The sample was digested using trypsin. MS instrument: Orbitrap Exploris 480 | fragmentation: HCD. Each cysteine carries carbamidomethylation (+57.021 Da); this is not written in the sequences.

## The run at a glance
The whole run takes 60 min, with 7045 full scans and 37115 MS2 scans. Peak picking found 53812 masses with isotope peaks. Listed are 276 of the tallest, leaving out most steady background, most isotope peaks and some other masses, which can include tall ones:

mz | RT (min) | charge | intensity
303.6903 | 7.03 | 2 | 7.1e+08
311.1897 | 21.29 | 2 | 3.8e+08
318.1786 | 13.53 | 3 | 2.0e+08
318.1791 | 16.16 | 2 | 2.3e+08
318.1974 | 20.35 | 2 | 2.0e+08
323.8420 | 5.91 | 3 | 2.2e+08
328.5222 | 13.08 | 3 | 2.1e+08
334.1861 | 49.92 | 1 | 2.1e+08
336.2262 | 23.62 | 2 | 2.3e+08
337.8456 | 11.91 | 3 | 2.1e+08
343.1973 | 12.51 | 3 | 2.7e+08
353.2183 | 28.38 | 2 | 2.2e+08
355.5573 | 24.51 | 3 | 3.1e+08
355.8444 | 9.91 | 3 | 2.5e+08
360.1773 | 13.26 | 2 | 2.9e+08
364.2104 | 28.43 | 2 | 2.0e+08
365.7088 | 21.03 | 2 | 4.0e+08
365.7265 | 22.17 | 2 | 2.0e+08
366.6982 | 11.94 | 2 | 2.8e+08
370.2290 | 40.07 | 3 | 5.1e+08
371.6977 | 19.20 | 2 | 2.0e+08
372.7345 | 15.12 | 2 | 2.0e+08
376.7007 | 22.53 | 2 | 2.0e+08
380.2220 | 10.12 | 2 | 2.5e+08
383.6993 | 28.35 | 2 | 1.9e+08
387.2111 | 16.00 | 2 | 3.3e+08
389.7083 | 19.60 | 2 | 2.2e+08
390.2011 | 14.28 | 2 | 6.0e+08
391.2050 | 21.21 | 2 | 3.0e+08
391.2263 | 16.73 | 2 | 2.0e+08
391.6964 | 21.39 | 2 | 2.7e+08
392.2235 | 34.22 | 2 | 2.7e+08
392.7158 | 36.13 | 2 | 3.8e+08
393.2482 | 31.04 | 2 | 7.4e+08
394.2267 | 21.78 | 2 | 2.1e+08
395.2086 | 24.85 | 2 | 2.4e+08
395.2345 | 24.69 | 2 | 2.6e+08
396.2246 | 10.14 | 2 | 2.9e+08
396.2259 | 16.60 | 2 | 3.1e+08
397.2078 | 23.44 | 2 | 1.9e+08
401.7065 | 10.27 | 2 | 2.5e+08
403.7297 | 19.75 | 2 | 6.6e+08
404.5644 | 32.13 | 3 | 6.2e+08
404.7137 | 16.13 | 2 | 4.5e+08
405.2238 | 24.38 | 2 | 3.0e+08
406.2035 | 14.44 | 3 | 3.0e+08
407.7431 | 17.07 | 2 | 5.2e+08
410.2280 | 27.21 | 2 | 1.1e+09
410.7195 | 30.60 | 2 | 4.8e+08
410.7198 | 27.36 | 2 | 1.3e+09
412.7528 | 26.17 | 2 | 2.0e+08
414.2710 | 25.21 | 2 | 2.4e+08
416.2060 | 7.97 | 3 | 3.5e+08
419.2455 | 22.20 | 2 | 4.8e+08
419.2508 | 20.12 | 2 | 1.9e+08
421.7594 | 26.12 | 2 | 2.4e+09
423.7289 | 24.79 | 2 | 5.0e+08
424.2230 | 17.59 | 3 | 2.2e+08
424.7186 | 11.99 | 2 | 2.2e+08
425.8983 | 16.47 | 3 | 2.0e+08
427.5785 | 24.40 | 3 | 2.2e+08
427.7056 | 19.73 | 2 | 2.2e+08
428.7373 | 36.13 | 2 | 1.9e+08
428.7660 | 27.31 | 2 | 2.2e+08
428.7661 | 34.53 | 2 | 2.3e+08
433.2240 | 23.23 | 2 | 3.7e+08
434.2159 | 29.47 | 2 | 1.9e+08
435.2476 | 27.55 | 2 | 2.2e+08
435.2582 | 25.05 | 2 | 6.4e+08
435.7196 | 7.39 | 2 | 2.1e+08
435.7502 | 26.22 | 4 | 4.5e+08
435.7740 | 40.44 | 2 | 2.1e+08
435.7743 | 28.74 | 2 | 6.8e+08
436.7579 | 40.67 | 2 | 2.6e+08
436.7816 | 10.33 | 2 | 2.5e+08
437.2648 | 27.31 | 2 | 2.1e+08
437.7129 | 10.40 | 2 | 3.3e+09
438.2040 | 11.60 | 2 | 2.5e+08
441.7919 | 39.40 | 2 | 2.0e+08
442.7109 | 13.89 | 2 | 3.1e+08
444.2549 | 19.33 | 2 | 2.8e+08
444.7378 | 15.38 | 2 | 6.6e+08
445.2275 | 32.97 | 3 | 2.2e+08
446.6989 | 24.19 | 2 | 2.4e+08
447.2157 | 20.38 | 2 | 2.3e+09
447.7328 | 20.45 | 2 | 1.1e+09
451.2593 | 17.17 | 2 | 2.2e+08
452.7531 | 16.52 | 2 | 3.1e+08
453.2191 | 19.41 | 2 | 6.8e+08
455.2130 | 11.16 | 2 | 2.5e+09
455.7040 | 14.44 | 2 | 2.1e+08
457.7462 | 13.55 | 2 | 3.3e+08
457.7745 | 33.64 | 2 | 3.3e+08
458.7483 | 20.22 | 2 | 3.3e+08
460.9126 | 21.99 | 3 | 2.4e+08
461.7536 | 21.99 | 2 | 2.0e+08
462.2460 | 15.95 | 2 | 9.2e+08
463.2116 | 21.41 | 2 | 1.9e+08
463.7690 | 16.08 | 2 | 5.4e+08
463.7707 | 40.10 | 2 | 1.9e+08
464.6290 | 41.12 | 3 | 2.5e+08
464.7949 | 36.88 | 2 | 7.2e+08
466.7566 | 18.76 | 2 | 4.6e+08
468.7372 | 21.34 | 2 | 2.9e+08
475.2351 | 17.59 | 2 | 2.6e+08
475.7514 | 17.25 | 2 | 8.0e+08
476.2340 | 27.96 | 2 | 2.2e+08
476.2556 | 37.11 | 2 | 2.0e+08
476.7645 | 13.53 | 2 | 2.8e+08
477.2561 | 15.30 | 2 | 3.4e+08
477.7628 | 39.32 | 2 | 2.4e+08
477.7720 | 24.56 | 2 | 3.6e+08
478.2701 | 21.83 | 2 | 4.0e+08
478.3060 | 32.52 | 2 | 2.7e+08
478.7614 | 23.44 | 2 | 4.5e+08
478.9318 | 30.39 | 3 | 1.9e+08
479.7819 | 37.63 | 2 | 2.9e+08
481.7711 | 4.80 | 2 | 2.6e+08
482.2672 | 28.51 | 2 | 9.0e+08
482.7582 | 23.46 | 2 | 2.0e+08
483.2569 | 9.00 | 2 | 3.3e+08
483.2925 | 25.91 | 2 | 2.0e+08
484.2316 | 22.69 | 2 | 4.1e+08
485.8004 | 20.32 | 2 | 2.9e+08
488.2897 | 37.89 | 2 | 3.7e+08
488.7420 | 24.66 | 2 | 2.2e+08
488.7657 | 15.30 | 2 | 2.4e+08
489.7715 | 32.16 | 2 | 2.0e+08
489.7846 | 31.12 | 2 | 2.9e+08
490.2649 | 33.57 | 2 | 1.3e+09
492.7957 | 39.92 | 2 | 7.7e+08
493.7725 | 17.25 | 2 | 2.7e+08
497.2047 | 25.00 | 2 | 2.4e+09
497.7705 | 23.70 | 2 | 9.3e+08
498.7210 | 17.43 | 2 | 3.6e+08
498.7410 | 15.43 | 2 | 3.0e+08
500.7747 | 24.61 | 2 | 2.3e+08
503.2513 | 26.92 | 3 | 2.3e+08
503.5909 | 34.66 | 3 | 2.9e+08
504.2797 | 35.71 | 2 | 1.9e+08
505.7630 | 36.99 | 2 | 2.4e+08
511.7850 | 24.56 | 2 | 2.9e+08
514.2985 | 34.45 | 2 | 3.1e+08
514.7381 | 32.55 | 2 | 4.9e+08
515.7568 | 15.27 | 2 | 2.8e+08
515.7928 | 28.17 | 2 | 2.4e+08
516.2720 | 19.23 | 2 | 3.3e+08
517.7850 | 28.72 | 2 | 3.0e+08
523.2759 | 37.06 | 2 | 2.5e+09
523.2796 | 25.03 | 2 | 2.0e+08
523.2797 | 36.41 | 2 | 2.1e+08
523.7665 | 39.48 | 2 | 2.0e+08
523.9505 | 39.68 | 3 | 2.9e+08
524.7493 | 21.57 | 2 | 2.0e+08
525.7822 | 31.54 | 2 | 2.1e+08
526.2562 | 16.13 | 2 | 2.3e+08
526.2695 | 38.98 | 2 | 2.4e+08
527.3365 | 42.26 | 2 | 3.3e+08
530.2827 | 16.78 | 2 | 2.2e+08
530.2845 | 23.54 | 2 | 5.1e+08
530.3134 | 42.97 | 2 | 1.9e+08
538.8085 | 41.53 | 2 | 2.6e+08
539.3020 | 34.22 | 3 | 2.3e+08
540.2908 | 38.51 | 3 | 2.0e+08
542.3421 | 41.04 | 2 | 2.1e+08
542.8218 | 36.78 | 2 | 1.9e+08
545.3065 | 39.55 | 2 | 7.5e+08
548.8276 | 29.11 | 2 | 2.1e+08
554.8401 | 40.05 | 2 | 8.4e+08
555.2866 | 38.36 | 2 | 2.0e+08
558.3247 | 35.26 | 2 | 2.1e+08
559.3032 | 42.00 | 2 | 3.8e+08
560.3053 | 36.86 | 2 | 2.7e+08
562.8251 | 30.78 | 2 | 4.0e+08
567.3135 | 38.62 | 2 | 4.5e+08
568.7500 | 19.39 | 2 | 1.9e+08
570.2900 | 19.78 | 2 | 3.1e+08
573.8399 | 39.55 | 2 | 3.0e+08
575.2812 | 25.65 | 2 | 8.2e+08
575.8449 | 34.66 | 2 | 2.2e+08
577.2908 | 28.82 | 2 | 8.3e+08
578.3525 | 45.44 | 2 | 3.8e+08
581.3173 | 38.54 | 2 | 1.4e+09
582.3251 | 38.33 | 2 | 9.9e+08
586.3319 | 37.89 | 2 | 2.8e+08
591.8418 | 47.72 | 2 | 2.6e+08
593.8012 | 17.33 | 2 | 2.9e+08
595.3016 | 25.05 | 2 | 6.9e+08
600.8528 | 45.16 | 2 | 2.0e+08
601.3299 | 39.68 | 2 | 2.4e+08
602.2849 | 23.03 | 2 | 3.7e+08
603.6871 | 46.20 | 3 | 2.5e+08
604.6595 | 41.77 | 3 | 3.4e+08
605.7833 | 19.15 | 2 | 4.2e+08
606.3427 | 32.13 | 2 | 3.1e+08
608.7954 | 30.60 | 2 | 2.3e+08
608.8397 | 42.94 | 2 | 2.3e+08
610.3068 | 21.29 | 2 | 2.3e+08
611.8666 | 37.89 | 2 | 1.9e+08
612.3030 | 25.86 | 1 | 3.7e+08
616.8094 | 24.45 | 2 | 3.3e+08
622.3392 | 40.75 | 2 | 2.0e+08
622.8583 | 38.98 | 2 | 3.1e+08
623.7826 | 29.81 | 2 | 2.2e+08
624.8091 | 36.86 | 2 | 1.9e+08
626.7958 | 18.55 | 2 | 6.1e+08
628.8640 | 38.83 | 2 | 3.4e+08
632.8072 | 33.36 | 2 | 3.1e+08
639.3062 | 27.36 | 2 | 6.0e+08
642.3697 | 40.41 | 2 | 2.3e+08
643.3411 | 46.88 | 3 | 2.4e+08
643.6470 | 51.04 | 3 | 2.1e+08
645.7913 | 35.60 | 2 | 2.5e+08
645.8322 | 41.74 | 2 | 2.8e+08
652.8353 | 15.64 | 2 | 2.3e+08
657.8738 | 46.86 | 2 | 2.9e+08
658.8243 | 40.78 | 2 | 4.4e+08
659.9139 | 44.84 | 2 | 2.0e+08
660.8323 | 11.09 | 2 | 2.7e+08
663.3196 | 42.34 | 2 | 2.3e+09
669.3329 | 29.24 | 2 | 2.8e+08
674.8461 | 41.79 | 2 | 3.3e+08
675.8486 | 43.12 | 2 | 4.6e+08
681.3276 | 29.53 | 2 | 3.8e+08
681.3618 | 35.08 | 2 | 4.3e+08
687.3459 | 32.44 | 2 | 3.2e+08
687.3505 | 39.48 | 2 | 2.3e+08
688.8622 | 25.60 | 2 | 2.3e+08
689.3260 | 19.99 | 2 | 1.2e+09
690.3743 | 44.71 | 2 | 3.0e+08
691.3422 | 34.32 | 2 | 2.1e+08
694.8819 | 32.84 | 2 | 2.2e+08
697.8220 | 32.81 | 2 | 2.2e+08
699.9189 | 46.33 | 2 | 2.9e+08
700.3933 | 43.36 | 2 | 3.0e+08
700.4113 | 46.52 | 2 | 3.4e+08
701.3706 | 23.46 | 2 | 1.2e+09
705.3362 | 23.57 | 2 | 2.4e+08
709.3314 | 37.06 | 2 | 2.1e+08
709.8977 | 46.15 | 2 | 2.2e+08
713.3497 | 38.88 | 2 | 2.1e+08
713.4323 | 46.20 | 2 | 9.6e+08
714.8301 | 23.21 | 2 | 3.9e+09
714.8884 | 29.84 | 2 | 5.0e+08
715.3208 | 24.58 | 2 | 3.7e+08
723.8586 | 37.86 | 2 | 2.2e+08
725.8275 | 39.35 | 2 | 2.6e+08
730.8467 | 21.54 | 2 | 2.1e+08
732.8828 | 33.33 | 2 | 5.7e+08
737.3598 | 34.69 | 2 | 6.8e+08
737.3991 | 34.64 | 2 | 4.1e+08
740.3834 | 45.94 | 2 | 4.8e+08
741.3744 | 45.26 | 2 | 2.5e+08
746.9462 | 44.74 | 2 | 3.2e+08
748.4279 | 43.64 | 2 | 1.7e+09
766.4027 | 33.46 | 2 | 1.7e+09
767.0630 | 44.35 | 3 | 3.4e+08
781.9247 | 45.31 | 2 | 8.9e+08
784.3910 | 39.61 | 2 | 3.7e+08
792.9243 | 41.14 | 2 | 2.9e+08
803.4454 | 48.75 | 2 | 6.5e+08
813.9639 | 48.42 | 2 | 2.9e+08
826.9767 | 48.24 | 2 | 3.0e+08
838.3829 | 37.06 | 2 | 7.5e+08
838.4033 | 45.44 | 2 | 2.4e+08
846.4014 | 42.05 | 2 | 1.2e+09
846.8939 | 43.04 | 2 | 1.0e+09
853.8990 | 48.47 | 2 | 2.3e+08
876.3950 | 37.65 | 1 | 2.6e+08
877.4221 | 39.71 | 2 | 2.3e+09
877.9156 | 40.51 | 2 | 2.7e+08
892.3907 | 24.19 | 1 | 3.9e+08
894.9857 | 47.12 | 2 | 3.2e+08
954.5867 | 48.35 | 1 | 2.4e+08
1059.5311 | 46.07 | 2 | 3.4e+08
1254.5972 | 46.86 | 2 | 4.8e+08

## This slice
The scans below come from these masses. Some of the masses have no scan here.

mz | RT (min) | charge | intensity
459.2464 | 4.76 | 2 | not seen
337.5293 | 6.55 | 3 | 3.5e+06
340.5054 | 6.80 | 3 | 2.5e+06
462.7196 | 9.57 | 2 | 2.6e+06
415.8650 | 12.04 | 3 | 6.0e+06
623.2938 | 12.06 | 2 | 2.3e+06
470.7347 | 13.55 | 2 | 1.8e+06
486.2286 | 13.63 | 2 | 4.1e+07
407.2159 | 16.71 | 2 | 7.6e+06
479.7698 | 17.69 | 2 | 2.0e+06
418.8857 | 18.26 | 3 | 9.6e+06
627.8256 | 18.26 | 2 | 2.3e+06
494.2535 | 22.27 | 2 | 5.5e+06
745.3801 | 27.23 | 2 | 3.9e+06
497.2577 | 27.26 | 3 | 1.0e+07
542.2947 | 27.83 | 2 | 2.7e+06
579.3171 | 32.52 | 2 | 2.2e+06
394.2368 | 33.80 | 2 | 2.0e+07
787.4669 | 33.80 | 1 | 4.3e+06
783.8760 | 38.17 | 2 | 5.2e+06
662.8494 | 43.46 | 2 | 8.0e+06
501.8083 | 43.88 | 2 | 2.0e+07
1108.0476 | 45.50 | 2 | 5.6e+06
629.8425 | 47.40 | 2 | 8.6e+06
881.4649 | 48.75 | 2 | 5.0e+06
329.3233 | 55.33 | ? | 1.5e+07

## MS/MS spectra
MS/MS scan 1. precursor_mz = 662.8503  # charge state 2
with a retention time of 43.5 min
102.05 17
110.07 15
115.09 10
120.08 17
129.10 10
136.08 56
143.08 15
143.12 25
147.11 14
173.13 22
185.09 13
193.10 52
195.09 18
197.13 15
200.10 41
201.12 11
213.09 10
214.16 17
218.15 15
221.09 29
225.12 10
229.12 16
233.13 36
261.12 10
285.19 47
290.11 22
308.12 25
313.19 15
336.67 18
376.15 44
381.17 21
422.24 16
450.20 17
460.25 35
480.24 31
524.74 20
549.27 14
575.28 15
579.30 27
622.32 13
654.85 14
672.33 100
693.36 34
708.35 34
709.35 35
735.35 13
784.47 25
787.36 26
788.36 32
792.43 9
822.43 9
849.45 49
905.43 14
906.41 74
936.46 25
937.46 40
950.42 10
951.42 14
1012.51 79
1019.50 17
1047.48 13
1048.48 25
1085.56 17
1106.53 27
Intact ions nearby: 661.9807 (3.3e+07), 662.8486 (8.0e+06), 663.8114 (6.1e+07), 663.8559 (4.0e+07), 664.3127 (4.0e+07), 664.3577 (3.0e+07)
Assignments: 102.05 immonium E, 115.09 a2, 120.08 immonium F, 129.10 y1-H2O, 136.08 immonium Y, 143.08 b2, 147.11 y1, 200.10 b3, 201.12 y2-NH3, 218.15 y2, 285.19 a4, 313.19 b4, 422.24 y4, 622.32 y6, 693.36 y7, 792.43 y8, 849.45 y9, 1012.51 y10
Putative IDs:
1. AAGIYGVAAEFGAK | 0.99

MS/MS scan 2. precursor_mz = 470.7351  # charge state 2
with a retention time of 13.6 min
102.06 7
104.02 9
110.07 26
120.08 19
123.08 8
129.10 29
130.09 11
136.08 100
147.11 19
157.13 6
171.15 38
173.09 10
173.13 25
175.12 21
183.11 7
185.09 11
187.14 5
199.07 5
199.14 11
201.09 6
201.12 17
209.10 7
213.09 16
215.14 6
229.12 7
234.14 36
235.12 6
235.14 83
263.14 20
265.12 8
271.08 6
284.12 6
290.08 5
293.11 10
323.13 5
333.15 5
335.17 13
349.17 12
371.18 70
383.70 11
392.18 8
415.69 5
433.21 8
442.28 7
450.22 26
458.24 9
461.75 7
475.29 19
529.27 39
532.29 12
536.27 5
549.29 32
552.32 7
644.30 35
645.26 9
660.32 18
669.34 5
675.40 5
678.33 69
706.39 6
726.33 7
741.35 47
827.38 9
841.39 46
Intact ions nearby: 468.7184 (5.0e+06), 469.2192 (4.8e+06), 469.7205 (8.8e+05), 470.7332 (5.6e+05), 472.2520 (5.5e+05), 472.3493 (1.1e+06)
Assignments: 102.06 immonium E, 129.10 y1-H2O, 130.09 y1-NH3, 136.08 immonium Y, 147.11 y1, 173.13 internal VT-CO, 183.11 internal VT-H2O, 201.12 internal VT, 229.12 internal EV, 234.14 y2, 235.14 a2, 263.14 b2, 265.12 internal YE-CO, 293.11 internal YE, 349.17 y3, 392.18 b3, 450.22 y4, 549.29 y5, 660.32 y6-H2O, 678.33 y6, 841.39 y7
Putative IDs:
1. VYEVTDSK | 0.99

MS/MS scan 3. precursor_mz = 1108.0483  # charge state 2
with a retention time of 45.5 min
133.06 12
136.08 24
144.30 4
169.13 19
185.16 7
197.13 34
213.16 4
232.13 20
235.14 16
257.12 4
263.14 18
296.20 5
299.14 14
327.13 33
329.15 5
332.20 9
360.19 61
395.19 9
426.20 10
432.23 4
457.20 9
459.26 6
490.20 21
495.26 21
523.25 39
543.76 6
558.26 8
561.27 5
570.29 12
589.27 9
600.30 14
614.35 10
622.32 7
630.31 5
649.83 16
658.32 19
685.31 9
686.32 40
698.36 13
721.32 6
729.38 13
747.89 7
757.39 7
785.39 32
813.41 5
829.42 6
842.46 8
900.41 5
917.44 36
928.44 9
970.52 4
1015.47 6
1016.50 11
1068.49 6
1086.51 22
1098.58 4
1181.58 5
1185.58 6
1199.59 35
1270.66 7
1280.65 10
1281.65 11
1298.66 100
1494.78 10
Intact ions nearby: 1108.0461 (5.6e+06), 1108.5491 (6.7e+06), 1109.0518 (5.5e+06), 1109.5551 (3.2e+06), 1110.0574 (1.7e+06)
Assignments: 133.06 y1, 136.08 immonium Y, 169.13 internal VP-CO, 185.16 internal IV-CO, 197.13 internal VP, 213.16 internal IV, 232.13 y2, 235.14 internal VY-CO, 257.12 internal QQ, 263.14 internal VY, 296.20 internal VPV, 299.14 internal YY-CO, 327.13 internal YY, 329.15 b3, 360.19 internal PVY, 395.19 y3, 426.20 internal VYY, 457.20 b4, 459.26 internal VPVY, 490.20 internal YYY, 523.25 internal PVYY, 543.76 b10 2+, 558.26 y4, 570.29 b5, 589.27 internal VYYY, 600.30 b11 2+, 649.83 b12 2+, 685.31 b6, 686.32 internal PVYYY, 698.36 b13 2+, 721.32 y5, 747.89 b14 2+, 785.39 internal PVYYYV, 813.41 b7, 829.42 b15 2+, 900.41 y7-NH3, 917.44 y7, 928.44 b8, 1015.47 b9, 1016.50 y8, 1068.49 b10-H2O, 1086.51 b10, 1181.58 b11-H2O, 1199.59 b11, 1270.66 a12, 1280.65 b12-H2O, 1281.65 b12-H2O M+1, 1298.66 b12, 1494.78 b14
Putative IDs:
1. AEQQLDKDSAIVPVYYYVN | 0.99

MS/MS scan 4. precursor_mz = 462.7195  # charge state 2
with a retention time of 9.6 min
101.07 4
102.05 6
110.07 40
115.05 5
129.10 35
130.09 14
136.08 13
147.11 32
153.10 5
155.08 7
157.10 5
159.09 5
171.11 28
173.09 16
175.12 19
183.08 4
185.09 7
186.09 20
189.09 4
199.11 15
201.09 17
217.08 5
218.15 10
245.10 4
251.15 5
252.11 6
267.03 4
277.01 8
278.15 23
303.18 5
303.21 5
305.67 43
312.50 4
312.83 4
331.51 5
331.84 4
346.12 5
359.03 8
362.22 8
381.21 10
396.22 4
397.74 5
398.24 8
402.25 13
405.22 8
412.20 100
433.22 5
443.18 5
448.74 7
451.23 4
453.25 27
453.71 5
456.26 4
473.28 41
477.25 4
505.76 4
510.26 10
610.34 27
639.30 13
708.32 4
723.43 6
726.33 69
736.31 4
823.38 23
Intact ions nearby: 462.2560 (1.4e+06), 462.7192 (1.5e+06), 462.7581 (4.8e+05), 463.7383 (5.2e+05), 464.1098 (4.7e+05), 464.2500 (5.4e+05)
Assignments: 102.05 immonium E, 129.10 y1-H2O, 130.09 y1-NH3, 136.08 immonium Y, 147.11 y1, 157.10 internal PS-CO, 171.11 a2, 185.09 internal PS, 189.09 internal SE-CO, 199.11 b2, 217.08 internal SE, 218.15 y2, 346.12 internal SEE, 381.21 y3, 412.20 y7 2+, 443.18 internal PSEE, 453.71 precursor-H2O 2+, 510.26 y4, 639.30 y5, 708.32 y6-H2O, 726.33 y6, 823.38 y7
Putative IDs:
1. TPSEEYAK | 0.99

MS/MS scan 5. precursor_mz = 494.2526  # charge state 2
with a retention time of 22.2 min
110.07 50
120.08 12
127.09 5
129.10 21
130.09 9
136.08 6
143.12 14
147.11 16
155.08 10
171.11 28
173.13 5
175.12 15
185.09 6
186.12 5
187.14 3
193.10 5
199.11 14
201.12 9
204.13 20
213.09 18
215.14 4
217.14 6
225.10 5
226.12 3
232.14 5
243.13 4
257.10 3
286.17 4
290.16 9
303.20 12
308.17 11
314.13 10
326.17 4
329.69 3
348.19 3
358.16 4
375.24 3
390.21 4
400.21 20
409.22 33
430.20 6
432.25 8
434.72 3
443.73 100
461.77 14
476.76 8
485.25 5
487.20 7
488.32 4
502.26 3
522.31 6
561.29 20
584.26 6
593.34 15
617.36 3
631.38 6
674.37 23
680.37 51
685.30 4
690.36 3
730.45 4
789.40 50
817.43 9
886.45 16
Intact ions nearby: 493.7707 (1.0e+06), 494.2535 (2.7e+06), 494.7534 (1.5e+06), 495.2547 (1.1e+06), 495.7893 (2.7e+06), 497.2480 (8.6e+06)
Assignments: 129.10 y1-H2O, 130.09 y1-NH3, 147.11 y1, 171.11 a2, 185.09 internal PD-CO, 186.12 y2-H2O, 199.11 b2, 204.13 y2, 213.09 internal PD, 215.14 internal IE-CO, 243.13 internal IE, 303.20 y3, 314.13 b3, 326.17 internal PDI, 358.16 internal DIE, 432.25 y4, 434.72 y8-H2O 2+, 443.73 y8 2+, 485.25 precursor-H2O 2+, 487.20 internal DIEE, 561.29 y5, 584.26 internal PDIEE, 674.37 y6, 685.30 b6, 789.40 y7, 886.45 y8
Putative IDs:
1. TPDIEEVGK | 0.99
Probable co-eluting peptide: GLHSAFTVR [z=2] - 175.12 y1, 308.17 b3, 375.24 y3, 522.31 y4, 593.34 y5, 680.37 y6, 817.43 y7

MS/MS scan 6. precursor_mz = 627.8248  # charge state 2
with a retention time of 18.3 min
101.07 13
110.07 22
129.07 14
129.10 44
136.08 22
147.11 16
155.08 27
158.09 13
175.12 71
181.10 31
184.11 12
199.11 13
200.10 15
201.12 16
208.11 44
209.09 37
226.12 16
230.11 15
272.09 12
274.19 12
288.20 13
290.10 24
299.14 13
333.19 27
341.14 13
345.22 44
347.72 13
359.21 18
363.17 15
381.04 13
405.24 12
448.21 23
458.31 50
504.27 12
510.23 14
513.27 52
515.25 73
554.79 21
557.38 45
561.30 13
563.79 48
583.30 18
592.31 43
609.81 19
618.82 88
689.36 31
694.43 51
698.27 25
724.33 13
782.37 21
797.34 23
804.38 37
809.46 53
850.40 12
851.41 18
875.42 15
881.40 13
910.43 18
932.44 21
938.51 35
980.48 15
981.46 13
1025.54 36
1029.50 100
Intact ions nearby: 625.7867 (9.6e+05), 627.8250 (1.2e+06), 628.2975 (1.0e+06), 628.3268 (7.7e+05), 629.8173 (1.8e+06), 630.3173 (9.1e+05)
Assignments: 101.07 a2, 110.07 immonium H, 129.07 b2, 158.09 y1-NH3, 175.12 y1, 230.11 b3, 274.19 y2, 299.14 b4-H2O, 345.22 y3, 347.72 y6 2+, 405.24 y7 2+, 458.31 y4, 504.27 y9-H2O 2+, 513.27 y9 2+, 554.79 y10-H2O 2+, 557.38 y5, 563.79 y10 2+, 583.30 y11-H2O 2+, 592.31 y11 2+, 618.82 precursor-H2O 2+, 694.43 y6, 698.27 b7, 797.34 b8, 809.46 y7, 910.43 b9, 938.51 y8, 981.46 b10, 1025.54 y9
Putative IDs:
1. AGTSEDHVIAVR | 0.99

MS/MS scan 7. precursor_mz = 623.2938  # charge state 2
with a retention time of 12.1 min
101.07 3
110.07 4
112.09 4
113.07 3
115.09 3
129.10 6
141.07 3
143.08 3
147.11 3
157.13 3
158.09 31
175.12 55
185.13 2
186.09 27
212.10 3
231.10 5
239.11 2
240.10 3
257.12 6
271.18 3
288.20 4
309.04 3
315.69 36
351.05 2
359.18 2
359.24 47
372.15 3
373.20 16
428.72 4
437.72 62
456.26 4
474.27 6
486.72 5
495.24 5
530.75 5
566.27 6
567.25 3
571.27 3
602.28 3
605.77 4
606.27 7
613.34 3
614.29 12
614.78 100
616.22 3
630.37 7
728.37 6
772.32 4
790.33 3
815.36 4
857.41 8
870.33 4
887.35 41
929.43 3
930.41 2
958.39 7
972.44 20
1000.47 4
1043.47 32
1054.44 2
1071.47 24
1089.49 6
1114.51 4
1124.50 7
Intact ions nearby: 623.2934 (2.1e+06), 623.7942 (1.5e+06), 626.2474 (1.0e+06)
Assignments: 112.09 immonium R-NH3, 115.09 internal AA-CO, 143.08 internal AA, 157.13 internal AL-CO, 158.09 a2, 175.12 y1, 185.13 internal AL, 186.09 b2, 239.11 b3-H2O, 240.10 b3-NH3, 257.12 b3, 271.18 y2-NH3, 288.20 y2, 315.69 y5 2+, 359.24 y3, 372.15 b4, 373.20 y6 2+, 428.72 y7-H2O 2+, 437.72 y7 2+, 456.26 y4-H2O, 474.27 y4, 486.72 y8-NH3 2+, 495.24 y8 2+, 530.75 y9 2+, 566.27 y10 2+, 613.34 y5-NH3, 614.29 precursor-H2O 2+, 614.78 precursor-NH3 2+, 616.22 b6, 630.37 y5, 728.37 y6-NH3, 772.32 b7, 857.41 y7-NH3, 870.33 b8-NH3, 887.35 b8, 958.39 b9, 972.44 y8-NH3, 1043.47 y9-NH3, 1054.44 b10-NH3, 1071.47 b10, 1114.51 y10-NH3
Putative IDs:
1. NAADEDRDALR | 0.99

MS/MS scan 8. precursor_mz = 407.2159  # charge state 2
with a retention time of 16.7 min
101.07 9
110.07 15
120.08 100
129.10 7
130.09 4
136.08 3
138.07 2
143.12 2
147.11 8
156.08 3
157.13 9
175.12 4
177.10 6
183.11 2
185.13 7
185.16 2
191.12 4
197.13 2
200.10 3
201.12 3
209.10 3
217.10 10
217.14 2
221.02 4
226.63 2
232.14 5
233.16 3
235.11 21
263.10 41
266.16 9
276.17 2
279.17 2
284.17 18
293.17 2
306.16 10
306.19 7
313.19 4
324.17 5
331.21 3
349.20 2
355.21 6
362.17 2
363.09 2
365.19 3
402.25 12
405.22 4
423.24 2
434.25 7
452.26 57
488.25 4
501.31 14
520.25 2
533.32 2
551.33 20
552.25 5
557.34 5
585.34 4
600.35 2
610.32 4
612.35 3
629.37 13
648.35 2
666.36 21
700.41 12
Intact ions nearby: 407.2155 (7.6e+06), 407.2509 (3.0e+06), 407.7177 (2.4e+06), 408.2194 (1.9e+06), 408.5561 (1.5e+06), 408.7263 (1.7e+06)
Assignments: 110.07 immonium H, 120.08 immonium F, 129.10 y1-H2O, 130.09 y1-NH3, 147.11 y1, 197.13 internal VP, 209.10 internal AH, 226.63 y4 2+, 235.11 a2, 263.10 b2, 266.16 y2-H2O, 276.17 y5 2+, 284.17 y2, 306.16 internal PAH, 355.21 y3, 362.17 b3, 405.22 internal VPAH, 434.25 y4-H2O, 452.26 y4, 551.33 y5, 648.35 y6-H2O, 666.36 y6
Putative IDs:
1. FDVPAHK | 0.99

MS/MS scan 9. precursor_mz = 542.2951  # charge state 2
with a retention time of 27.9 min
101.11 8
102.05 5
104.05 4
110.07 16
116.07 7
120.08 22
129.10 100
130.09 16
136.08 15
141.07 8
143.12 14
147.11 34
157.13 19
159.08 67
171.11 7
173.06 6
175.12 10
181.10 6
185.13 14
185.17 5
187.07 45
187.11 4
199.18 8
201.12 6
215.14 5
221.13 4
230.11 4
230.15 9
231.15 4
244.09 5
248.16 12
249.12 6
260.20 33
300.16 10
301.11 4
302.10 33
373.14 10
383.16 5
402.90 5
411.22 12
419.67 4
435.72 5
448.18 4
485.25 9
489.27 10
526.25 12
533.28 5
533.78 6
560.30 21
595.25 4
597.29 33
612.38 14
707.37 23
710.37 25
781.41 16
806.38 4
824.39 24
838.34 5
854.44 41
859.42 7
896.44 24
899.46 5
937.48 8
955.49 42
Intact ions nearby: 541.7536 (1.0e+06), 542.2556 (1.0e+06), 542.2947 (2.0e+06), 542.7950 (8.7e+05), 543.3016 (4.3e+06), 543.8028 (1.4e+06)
Assignments: 101.11 a1, 120.08 immonium F, 129.10 y1-H2O, 130.09 y1-NH3, 147.11 y1, 230.15 b2, 260.20 y2, 301.11 internal AGGD, 489.27 y5, 533.78 precursor-NH3 2+, 560.30 y6, 707.37 y7, 806.38 b8-H2O, 824.39 b8, 854.44 y8, 937.48 b9, 955.49 y9
Putative IDs:
1. KTFFAGGDLK | 0.99

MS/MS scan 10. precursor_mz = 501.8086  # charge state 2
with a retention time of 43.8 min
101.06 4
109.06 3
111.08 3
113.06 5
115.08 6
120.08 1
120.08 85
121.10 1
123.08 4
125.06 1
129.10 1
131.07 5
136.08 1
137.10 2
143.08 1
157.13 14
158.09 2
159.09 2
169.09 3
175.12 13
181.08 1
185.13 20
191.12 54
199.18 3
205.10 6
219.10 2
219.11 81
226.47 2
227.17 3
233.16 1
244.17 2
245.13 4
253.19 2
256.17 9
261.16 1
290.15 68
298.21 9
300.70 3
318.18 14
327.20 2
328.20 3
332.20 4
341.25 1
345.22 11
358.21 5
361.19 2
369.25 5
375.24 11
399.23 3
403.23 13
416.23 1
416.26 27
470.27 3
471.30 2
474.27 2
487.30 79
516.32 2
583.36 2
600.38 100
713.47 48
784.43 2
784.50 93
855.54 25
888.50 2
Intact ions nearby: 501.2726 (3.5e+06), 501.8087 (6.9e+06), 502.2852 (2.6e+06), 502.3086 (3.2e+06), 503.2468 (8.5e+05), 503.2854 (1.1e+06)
Assignments: 120.08 immonium F, 143.08 internal AA, 157.13 internal AL-CO, 158.09 y1-NH3, 175.12 y1, 185.13 internal AL, 191.12 a2, 199.18 internal LL-CO, 219.11 b2, 227.17 internal LL, 256.17 internal AAL, 290.15 b3, 298.21 internal ALL, 300.70 y6 2+, 328.20 y3-NH3, 345.22 y3, 369.25 internal AALL, 375.24 a4, 399.23 y4-NH3, 403.23 b4, 416.26 y4, 470.27 y5-NH3, 487.30 y5, 516.32 b5, 583.36 y6-NH3, 600.38 y6, 713.47 y7, 784.50 y8, 855.54 y9
Putative IDs:
1. FAALLAAGLR | 0.99

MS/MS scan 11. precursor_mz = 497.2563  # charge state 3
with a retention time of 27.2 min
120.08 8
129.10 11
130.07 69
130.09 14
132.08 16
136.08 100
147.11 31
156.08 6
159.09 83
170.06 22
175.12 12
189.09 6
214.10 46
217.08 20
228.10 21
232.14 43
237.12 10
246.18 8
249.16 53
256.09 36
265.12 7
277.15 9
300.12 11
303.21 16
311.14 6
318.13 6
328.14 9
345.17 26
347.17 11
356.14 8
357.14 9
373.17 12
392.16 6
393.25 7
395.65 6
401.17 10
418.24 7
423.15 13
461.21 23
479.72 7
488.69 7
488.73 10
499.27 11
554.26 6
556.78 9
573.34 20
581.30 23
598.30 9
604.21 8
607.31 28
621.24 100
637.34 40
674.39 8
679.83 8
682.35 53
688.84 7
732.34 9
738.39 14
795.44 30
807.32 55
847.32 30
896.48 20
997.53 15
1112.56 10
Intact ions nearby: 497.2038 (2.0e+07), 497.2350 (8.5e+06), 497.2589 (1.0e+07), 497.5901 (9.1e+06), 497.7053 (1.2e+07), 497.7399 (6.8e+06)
Assignments: 129.10 y1-H2O, 130.09 y1-NH3, 136.08 immonium Y, 147.11 y1, 249.16 a2, 277.15 b2, 300.12 internal TDT-H2O, 303.21 y2, 318.13 internal TDT, 418.24 y3, 499.27 y8 2+, 556.78 y9 2+, 581.30 y4, 598.30 y10-H2O 2+, 607.31 y10 2+, 679.83 y11-H2O 2+, 682.35 y5, 688.84 y11 2+, 795.44 y6, 896.48 y7, 997.53 y8, 1112.56 y9
Putative IDs:
1. LYTDTTLTYDRK | 0.99
Probable co-eluting peptide: WWCNDGR [z=2] - 175.12 y1, 232.14 y2, 347.17 y3, 373.17 b2, 461.21 y4, 621.24 y5, 807.32 y6

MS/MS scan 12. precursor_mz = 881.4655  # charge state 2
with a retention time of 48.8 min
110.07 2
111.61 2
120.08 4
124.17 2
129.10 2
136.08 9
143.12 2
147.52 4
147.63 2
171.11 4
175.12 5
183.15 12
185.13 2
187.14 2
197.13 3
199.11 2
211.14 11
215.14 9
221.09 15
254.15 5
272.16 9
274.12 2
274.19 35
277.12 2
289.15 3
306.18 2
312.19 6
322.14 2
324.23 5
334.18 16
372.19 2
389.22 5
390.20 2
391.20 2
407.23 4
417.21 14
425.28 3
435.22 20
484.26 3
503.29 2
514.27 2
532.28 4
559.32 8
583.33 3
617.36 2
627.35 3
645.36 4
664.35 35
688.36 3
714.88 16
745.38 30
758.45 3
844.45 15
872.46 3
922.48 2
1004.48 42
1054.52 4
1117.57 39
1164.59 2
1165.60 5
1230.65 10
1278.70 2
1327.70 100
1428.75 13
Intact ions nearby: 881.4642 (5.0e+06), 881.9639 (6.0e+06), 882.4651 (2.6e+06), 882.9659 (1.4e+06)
Assignments: 136.08 immonium Y, 143.12 internal GI-CO, 171.11 internal GI, 175.12 y1, 183.15 internal PI-CO, 187.14 internal IT-CO, 197.13 internal IT-H2O, 199.11 internal TP, 211.14 internal PI, 215.14 internal IT, 221.09 b2, 254.15 internal GIT-H2O, 272.16 internal GIT, 274.12 internal LC, 274.19 y2, 306.18 a3, 312.19 internal ITP, 324.23 internal PIL, 334.18 b3, 372.19 y3-NH3, 389.22 y3, 407.23 a4, 417.21 b4-H2O, 425.28 internal ITPI, 435.22 b4, 484.26 internal PILC, 514.27 b5-H2O, 532.28 b5, 559.32 y5, 583.33 internal PILCV, 617.36 a6, 627.35 b6-H2O, 645.36 b6, 664.35 y12 2+, 688.36 y6, 714.88 y13 2+, 745.38 y7, 758.45 b7, 844.45 y8, 872.46 precursor-H2O 2+, 1004.48 y9, 1117.57 y10, 1230.65 y11, 1327.70 y12, 1428.75 y13
Putative IDs:
1. YGITPILCVGEGLDVR | 0.99

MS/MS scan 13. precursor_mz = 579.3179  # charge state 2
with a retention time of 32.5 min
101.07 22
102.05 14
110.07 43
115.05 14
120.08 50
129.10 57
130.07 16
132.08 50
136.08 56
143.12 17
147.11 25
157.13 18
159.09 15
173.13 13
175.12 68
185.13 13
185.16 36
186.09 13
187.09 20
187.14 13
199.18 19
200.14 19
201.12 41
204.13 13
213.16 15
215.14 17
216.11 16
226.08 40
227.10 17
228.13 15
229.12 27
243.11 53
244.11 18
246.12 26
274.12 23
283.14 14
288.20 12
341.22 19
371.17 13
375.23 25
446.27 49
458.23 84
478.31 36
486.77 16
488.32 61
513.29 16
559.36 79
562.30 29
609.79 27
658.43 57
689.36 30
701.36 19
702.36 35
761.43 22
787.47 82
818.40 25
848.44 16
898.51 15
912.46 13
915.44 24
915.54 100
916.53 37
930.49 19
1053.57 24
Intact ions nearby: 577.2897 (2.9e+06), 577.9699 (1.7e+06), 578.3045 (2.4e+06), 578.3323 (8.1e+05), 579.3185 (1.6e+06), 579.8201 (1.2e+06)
Assignments: 101.07 immonium Q, 102.05 immonium E, 175.12 y1, 226.08 b2-NH3, 243.11 b2, 288.20 y2, 371.17 b3, 375.23 y3, 446.27 y4, 513.29 y9-H2O 2+, 559.36 y5, 658.43 y6, 787.47 y7, 898.51 y8-NH3
Putative IDs:
1. NQQEVLASLR | 0.99

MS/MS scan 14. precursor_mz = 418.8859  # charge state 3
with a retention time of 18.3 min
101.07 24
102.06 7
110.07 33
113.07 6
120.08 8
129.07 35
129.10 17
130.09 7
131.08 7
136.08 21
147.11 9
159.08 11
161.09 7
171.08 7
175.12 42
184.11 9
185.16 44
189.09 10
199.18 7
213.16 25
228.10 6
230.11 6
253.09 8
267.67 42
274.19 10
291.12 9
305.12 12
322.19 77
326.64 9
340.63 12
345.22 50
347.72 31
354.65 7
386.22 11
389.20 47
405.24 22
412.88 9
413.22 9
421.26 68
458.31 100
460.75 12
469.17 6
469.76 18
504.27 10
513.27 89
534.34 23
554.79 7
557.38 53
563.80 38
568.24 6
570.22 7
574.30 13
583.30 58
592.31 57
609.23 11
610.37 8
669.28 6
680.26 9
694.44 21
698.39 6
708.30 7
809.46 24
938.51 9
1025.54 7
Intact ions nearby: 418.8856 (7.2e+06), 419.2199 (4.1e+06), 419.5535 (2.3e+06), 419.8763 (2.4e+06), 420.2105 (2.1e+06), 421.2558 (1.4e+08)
Same neutral mass as scan 6, in a different charge state and at about the same time. Shared peaks include that scan's y6 2+, y7, y7 2+, y8, y9, y9 2+, y10 2+ and y11 2+.
Assignments: 101.07 a2, 102.06 immonium E, 110.07 immonium H, 129.07 b2, 131.08 internal GT-CO, 159.08 internal GT, 161.09 internal TS-CO, 171.08 internal TS-H2O, 175.12 y1, 185.16 internal VI-CO, 189.09 internal TS, 213.16 internal VI, 230.11 b3, 253.09 internal DH, 274.19 y2, 340.63 b7-H2O 2+, 345.22 y3, 347.72 y6 2+, 405.24 y7 2+, 412.88 precursor-H2O 3+, 413.22 precursor-H2O 3+ M+1, 421.26 internal HVIA, 458.31 y4, 460.75 y8-H2O 2+, 469.17 internal SEDH, 469.76 y8 2+, 504.27 y9-H2O 2+, 513.27 y9 2+, 554.79 y10-H2O 2+, 557.38 y5, 563.80 y10 2+, 583.30 y11-H2O 2+, 592.31 y11 2+, 680.26 b7-H2O, 694.44 y6, 809.46 y7, 938.51 y8, 1025.54 y9
Putative IDs:
1. AGTSEDHVIAVR | 0.99

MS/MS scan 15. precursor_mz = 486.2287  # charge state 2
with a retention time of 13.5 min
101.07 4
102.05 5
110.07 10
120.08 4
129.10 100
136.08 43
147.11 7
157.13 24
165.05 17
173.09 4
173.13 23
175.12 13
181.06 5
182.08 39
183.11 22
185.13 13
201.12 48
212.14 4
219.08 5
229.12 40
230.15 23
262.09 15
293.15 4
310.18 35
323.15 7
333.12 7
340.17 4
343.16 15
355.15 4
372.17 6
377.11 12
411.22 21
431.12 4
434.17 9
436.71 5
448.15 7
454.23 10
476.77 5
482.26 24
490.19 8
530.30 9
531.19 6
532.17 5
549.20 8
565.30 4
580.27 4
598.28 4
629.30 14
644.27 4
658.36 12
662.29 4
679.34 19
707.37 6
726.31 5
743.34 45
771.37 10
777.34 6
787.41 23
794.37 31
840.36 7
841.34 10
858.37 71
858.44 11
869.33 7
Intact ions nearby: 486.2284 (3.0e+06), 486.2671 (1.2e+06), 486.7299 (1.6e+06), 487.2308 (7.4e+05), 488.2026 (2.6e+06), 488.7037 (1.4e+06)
Assignments: 136.08 immonium Y, 173.09 internal AT, 182.08 y1, 201.12 a2, 212.14 internal TK-H2O, 219.08 internal M(ox)A, 229.12 b2, 230.15 internal TK, 262.09 internal NM(ox), 293.15 y2-NH3, 310.18 y2, 333.12 internal NM(ox)A, 340.17 y6-CH4SO 2+, 343.16 b3, 372.17 y6 2+, 377.11 internal DNM(ox), 411.22 y3, 434.17 internal NM(ox)AT, 448.15 internal DNM(ox)A, 454.23 precursor-CH4SO 2+, 482.26 y4, 490.19 b4, 565.30 y5-CH4SO, 598.28 b6-CH4SO, 629.30 y5, 644.27 b6-H2O, 662.29 b6, 679.34 y6-CH4SO, 726.31 y6-NH3, 743.34 y6, 794.37 y7-CH4SO, 840.36 y7-H2O, 841.34 y7-NH3, 858.37 y7
Putative IDs:
1. LDNM(ox)ATKY | 0.99

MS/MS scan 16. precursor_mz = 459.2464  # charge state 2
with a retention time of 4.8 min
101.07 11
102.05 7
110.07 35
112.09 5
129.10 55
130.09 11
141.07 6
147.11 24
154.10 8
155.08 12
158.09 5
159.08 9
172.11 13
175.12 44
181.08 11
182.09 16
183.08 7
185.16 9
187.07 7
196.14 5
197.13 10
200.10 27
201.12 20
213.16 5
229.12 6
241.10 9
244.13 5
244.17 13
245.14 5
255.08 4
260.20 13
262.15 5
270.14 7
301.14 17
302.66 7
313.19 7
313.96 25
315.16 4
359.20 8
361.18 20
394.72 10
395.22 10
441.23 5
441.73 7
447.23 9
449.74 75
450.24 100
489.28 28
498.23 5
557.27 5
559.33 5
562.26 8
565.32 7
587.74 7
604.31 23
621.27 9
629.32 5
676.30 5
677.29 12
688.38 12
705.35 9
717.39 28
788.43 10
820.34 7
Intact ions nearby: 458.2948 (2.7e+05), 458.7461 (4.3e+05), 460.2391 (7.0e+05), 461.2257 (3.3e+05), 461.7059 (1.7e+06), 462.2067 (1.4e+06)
Assignments: 101.07 a1, 102.05 immonium E, 112.09 immonium R-NH3, 158.09 y1-NH3, 159.08 internal GE-CO, 172.11 a2, 175.12 y1, 182.09 b2-H2O, 183.08 b2-NH3, 187.07 internal GE, 200.10 b2, 201.12 internal LD-CO, 229.12 internal LD, 244.13 internal DK, 245.14 y4 2+, 270.14 b5-NH3 2+, 302.66 y5 2+, 313.19 b3, 315.16 internal KGE, 359.20 y6 2+, 361.18 y3, 394.72 y7 2+, 395.22 y7 2+ M+1, 449.74 precursor-H2O 2+, 450.24 precursor-NH3 2+, 489.28 y4, 604.31 y5, 717.39 y6, 788.43 y7
Putative IDs:
1. QALDKGER isolated at M+1 | 0.99

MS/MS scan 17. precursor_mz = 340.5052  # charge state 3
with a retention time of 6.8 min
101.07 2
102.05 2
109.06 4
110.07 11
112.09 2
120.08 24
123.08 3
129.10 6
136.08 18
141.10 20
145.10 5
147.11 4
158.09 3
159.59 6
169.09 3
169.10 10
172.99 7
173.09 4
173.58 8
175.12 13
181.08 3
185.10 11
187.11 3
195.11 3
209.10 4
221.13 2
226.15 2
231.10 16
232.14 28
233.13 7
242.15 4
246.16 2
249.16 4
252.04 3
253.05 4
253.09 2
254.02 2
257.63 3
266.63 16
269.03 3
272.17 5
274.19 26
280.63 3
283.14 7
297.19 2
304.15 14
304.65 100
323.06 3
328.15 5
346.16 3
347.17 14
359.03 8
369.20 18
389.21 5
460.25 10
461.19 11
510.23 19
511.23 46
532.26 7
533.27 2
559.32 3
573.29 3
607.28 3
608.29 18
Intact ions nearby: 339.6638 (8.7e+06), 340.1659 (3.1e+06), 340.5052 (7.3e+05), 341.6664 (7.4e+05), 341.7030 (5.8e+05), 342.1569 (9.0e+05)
Assignments: 110.07 immonium H, 112.09 immonium R-NH3, 158.09 y1-NH3, 173.58 b3 2+, 175.12 y1, 209.10 b2, 231.10 b4 2+, 274.19 y2, 280.63 b5 2+, 328.15 b3-H2O, 346.16 b3, 389.21 y3, 460.25 y4, 461.19 b4, 559.32 y5
Putative IDs:
1. HAHDVADVR | 0.99

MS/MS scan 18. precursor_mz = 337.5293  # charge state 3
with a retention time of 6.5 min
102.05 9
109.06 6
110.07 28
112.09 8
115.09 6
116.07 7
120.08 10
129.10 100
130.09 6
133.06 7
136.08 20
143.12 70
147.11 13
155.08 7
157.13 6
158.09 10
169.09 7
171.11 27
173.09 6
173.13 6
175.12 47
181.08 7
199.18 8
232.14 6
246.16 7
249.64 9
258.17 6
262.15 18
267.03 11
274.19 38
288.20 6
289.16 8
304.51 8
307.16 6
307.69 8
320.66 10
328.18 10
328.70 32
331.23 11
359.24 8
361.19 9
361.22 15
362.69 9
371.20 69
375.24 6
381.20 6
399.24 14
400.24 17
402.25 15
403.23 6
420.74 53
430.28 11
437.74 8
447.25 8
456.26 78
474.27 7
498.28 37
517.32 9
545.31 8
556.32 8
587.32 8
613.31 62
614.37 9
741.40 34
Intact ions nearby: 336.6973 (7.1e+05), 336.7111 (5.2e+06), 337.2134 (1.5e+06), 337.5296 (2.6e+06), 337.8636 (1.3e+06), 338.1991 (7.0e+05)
Assignments: 110.07 immonium H, 112.09 immonium R-NH3, 143.12 a2, 158.09 y1-NH3, 171.11 b2, 175.12 y1, 249.64 y4 2+, 262.15 y2, 304.51 y8 3+, 307.16 y5 2+, 361.22 y3, 362.69 y6-NH3 2+, 371.20 y6 2+, 420.74 y7 2+, 447.25 y8-H2O 2+, 456.26 y8 2+, 498.28 y4, 613.31 y5, 741.40 y6
Putative IDs:
1. VAVKDHVSR | 0.99

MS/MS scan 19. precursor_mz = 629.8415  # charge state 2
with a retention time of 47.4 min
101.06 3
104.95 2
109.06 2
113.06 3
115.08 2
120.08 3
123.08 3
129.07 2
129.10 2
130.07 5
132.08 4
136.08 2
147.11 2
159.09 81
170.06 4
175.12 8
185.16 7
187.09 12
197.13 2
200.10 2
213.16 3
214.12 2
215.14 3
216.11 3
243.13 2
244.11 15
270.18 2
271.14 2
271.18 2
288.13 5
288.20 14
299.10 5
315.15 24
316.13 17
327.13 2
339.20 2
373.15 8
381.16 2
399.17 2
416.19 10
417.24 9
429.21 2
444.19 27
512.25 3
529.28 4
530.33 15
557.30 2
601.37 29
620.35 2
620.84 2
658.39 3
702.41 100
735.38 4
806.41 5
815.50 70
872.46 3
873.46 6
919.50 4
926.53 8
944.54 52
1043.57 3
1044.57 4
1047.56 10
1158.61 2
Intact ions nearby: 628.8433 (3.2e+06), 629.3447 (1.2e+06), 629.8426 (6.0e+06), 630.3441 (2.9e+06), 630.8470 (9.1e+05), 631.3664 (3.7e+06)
Assignments: no assignments
Putative IDs: no confident match
Part of the spectrum fits: LVGALADALNFR [z=2] - 175.12 y1, 213.16 b2, 270.18 b3, 620.35 y5, 735.38 y6, 806.41 y7, 919.50 y8, 1047.56 y10

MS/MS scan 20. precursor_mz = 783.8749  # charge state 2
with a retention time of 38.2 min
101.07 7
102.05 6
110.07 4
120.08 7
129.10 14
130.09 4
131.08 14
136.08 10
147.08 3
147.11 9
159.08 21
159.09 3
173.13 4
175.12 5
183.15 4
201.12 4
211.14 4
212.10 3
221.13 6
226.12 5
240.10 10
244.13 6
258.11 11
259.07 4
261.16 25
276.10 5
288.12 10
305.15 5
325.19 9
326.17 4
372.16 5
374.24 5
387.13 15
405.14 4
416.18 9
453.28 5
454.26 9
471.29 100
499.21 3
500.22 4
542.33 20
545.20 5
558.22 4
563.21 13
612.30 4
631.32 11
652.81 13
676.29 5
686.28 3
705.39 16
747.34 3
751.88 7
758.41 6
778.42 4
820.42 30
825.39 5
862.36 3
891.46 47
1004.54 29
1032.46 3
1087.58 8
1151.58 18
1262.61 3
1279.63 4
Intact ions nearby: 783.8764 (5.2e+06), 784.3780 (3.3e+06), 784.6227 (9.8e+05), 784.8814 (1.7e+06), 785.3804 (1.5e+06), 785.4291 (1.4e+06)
Assignments: 101.07 immonium Q, 102.05 immonium E, 129.10 y1-H2O, 130.09 y1-NH3, 131.08 a2, 136.08 immonium Y, 147.11 y1, 159.08 b2, 183.15 internal PL-CO, 211.14 internal PL, 240.10 internal EQ-H2O, 244.13 y2-NH3, 258.11 internal EQ, 261.16 y2, 276.10 internal QM(ox), 288.12 b3, 325.19 internal PLN, 374.24 y3, 387.13 internal EQM(ox)-H2O, 405.14 internal EQM(ox), 416.18 b4, 453.28 y4-H2O, 454.26 y4-NH3, 471.29 y4, 499.21 b5-CH4SO, 542.33 y5, 545.20 b5-H2O, 563.21 b5, 612.30 b6-CH4SO, 631.32 y11-H2O 2+, 676.29 b6, 705.39 y6, 747.34 b7, 751.88 precursor-CH4SO 2+, 820.42 y7, 862.36 b8, 891.46 y8, 1004.54 y9, 1032.46 b10-CH4SO, 1087.58 y10-CH4SO, 1151.58 y10, 1262.61 y11-NH3, 1279.63 y11
Putative IDs:
1. SAEQM(ox)LADYAPLNK | 0.99

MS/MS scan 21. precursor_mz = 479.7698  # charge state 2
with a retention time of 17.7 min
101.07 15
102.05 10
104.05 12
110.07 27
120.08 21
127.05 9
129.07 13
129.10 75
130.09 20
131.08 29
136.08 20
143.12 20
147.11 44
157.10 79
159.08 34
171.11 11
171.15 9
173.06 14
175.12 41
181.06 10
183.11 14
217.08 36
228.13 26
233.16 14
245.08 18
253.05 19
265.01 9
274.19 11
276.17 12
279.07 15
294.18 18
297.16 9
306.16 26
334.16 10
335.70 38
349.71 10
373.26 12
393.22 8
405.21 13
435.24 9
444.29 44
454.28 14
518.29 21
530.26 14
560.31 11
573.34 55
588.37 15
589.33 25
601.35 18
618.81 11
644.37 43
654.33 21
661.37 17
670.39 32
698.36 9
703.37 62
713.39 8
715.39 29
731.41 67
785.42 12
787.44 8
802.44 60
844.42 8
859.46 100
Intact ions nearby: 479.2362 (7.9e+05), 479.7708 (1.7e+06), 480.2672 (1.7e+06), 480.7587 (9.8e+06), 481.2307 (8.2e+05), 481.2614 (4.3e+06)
Assignments: 101.07 internal GA-CO, 102.05 immonium E, 129.07 internal GA, 129.10 a2, 131.08 internal AS-CO, 143.12 internal AV-CO, 157.10 b2, 159.08 internal AS, 171.11 internal AV, 175.12 y1, 228.13 b3, 274.19 y2, 297.16 b4-H2O, 373.26 y3, 393.22 y8-NH3 2+, 444.29 y4, 573.34 y5, 644.37 y6, 713.39 y7-H2O, 731.41 y7, 785.42 y8-NH3, 802.44 y8, 859.46 y9
Putative IDs:
1. VGASAEAVVR | 0.99

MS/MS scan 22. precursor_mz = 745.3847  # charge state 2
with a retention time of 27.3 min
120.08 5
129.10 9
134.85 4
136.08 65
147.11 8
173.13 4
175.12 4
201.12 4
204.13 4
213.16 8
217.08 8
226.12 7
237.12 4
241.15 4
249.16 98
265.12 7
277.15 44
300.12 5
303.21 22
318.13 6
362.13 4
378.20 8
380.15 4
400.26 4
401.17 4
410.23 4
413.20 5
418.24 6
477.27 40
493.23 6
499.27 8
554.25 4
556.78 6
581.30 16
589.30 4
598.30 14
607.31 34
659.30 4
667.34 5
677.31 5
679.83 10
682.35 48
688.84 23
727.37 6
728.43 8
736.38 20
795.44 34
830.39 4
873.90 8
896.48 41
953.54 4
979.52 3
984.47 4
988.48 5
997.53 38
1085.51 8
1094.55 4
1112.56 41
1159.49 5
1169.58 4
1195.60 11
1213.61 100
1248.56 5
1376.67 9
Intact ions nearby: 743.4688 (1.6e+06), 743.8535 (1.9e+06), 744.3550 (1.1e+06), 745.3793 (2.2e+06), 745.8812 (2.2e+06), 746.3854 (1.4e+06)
Same neutral mass as scan 11, in a different charge state and at about the same time. The peaks in common include that scan's y6, y7, y8, y8 2+, y9, y9 2+, y10 2+ and y11 2+.
Assignments: 129.10 y1-H2O, 136.08 immonium Y, 147.11 y1, 217.08 internal TD, 237.12 internal YT-CO, 249.16 a2, 265.12 internal YT, 277.15 b2, 300.12 internal TDT-H2O, 303.21 y2, 318.13 internal TDT, 362.13 internal YTD-H2O, 378.20 b3, 380.15 internal YTD, 418.24 y3, 493.23 b4, 499.27 y8 2+, 556.78 y9 2+, 581.30 y4, 598.30 y10-H2O 2+, 607.31 y10 2+, 677.31 b6-H2O, 679.83 y11-H2O 2+, 682.35 y5, 688.84 y11 2+, 736.38 precursor-H2O 2+, 795.44 y6, 896.48 y7, 979.52 y8-H2O, 997.53 y8, 1094.55 y9-H2O, 1112.56 y9, 1195.60 y10-H2O, 1213.61 y10, 1376.67 y11
Putative IDs:
1. LYTDTTLTYDRK | 0.90

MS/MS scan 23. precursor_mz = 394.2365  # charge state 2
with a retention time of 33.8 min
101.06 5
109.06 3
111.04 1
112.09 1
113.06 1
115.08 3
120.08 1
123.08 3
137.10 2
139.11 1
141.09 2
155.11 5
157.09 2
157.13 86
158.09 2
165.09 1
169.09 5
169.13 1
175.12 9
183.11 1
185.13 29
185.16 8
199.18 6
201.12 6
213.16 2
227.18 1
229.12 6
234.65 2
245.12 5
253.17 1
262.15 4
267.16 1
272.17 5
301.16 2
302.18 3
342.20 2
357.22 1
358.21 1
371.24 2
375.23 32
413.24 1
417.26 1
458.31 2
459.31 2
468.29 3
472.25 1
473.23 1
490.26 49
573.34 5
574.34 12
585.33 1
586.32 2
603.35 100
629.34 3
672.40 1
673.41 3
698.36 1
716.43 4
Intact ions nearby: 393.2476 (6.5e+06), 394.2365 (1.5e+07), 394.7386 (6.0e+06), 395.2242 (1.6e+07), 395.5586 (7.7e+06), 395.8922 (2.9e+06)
Assignments: 112.09 immonium R-NH3, 157.13 a2, 158.09 y1-NH3, 175.12 y1, 183.11 internal LS-H2O, 185.13 b2, 199.18 internal LL-CO, 201.12 internal LS, 227.18 internal LL, 229.12 internal LD, 245.12 y2-NH3, 262.15 y2, 302.18 y5 2+, 342.20 internal LLD, 357.22 y3-H2O, 358.21 y3-NH3, 375.23 y3, 413.24 b4, 472.25 y4-H2O, 473.23 y4-NH3, 490.26 y4, 585.33 y5-H2O, 586.32 y5-NH3, 603.35 y5, 716.43 y6
Putative IDs:
1. ALLDLSR | 0.99

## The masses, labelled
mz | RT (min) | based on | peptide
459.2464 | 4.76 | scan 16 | QALDKGER isolated at M+1
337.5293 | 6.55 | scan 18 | VAVKDHVSR
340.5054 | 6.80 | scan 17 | HAHDVADVR
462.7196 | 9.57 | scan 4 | TPSEEYAK
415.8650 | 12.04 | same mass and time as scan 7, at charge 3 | NAADEDRDALR
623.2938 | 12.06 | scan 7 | NAADEDRDALR
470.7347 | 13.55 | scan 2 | VYEVTDSK
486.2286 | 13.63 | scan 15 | LDNM(ox)ATKY
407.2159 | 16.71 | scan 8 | FDVPAHK
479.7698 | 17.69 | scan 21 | VGASAEAVVR
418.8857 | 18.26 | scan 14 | AGTSEDHVIAVR
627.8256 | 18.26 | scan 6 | AGTSEDHVIAVR
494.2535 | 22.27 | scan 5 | TPDIEEVGK
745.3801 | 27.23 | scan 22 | LYTDTTLTYDRK
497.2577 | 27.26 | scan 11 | LYTDTTLTYDRK
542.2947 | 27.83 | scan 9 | KTFFAGGDLK
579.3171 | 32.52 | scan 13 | NQQEVLASLR
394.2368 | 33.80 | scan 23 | ALLDLSR
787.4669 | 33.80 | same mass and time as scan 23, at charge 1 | ALLDLSR
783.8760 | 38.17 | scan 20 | SAEQM(ox)LADYAPLNK
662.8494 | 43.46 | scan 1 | AAGIYGVAAEFGAK
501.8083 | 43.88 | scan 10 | FAALLAAGLR
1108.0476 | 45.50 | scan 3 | AEQQLDKDSAIVPVYYYVN
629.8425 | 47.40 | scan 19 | unassigned
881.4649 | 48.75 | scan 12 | YGITPILCVGEGLDVR
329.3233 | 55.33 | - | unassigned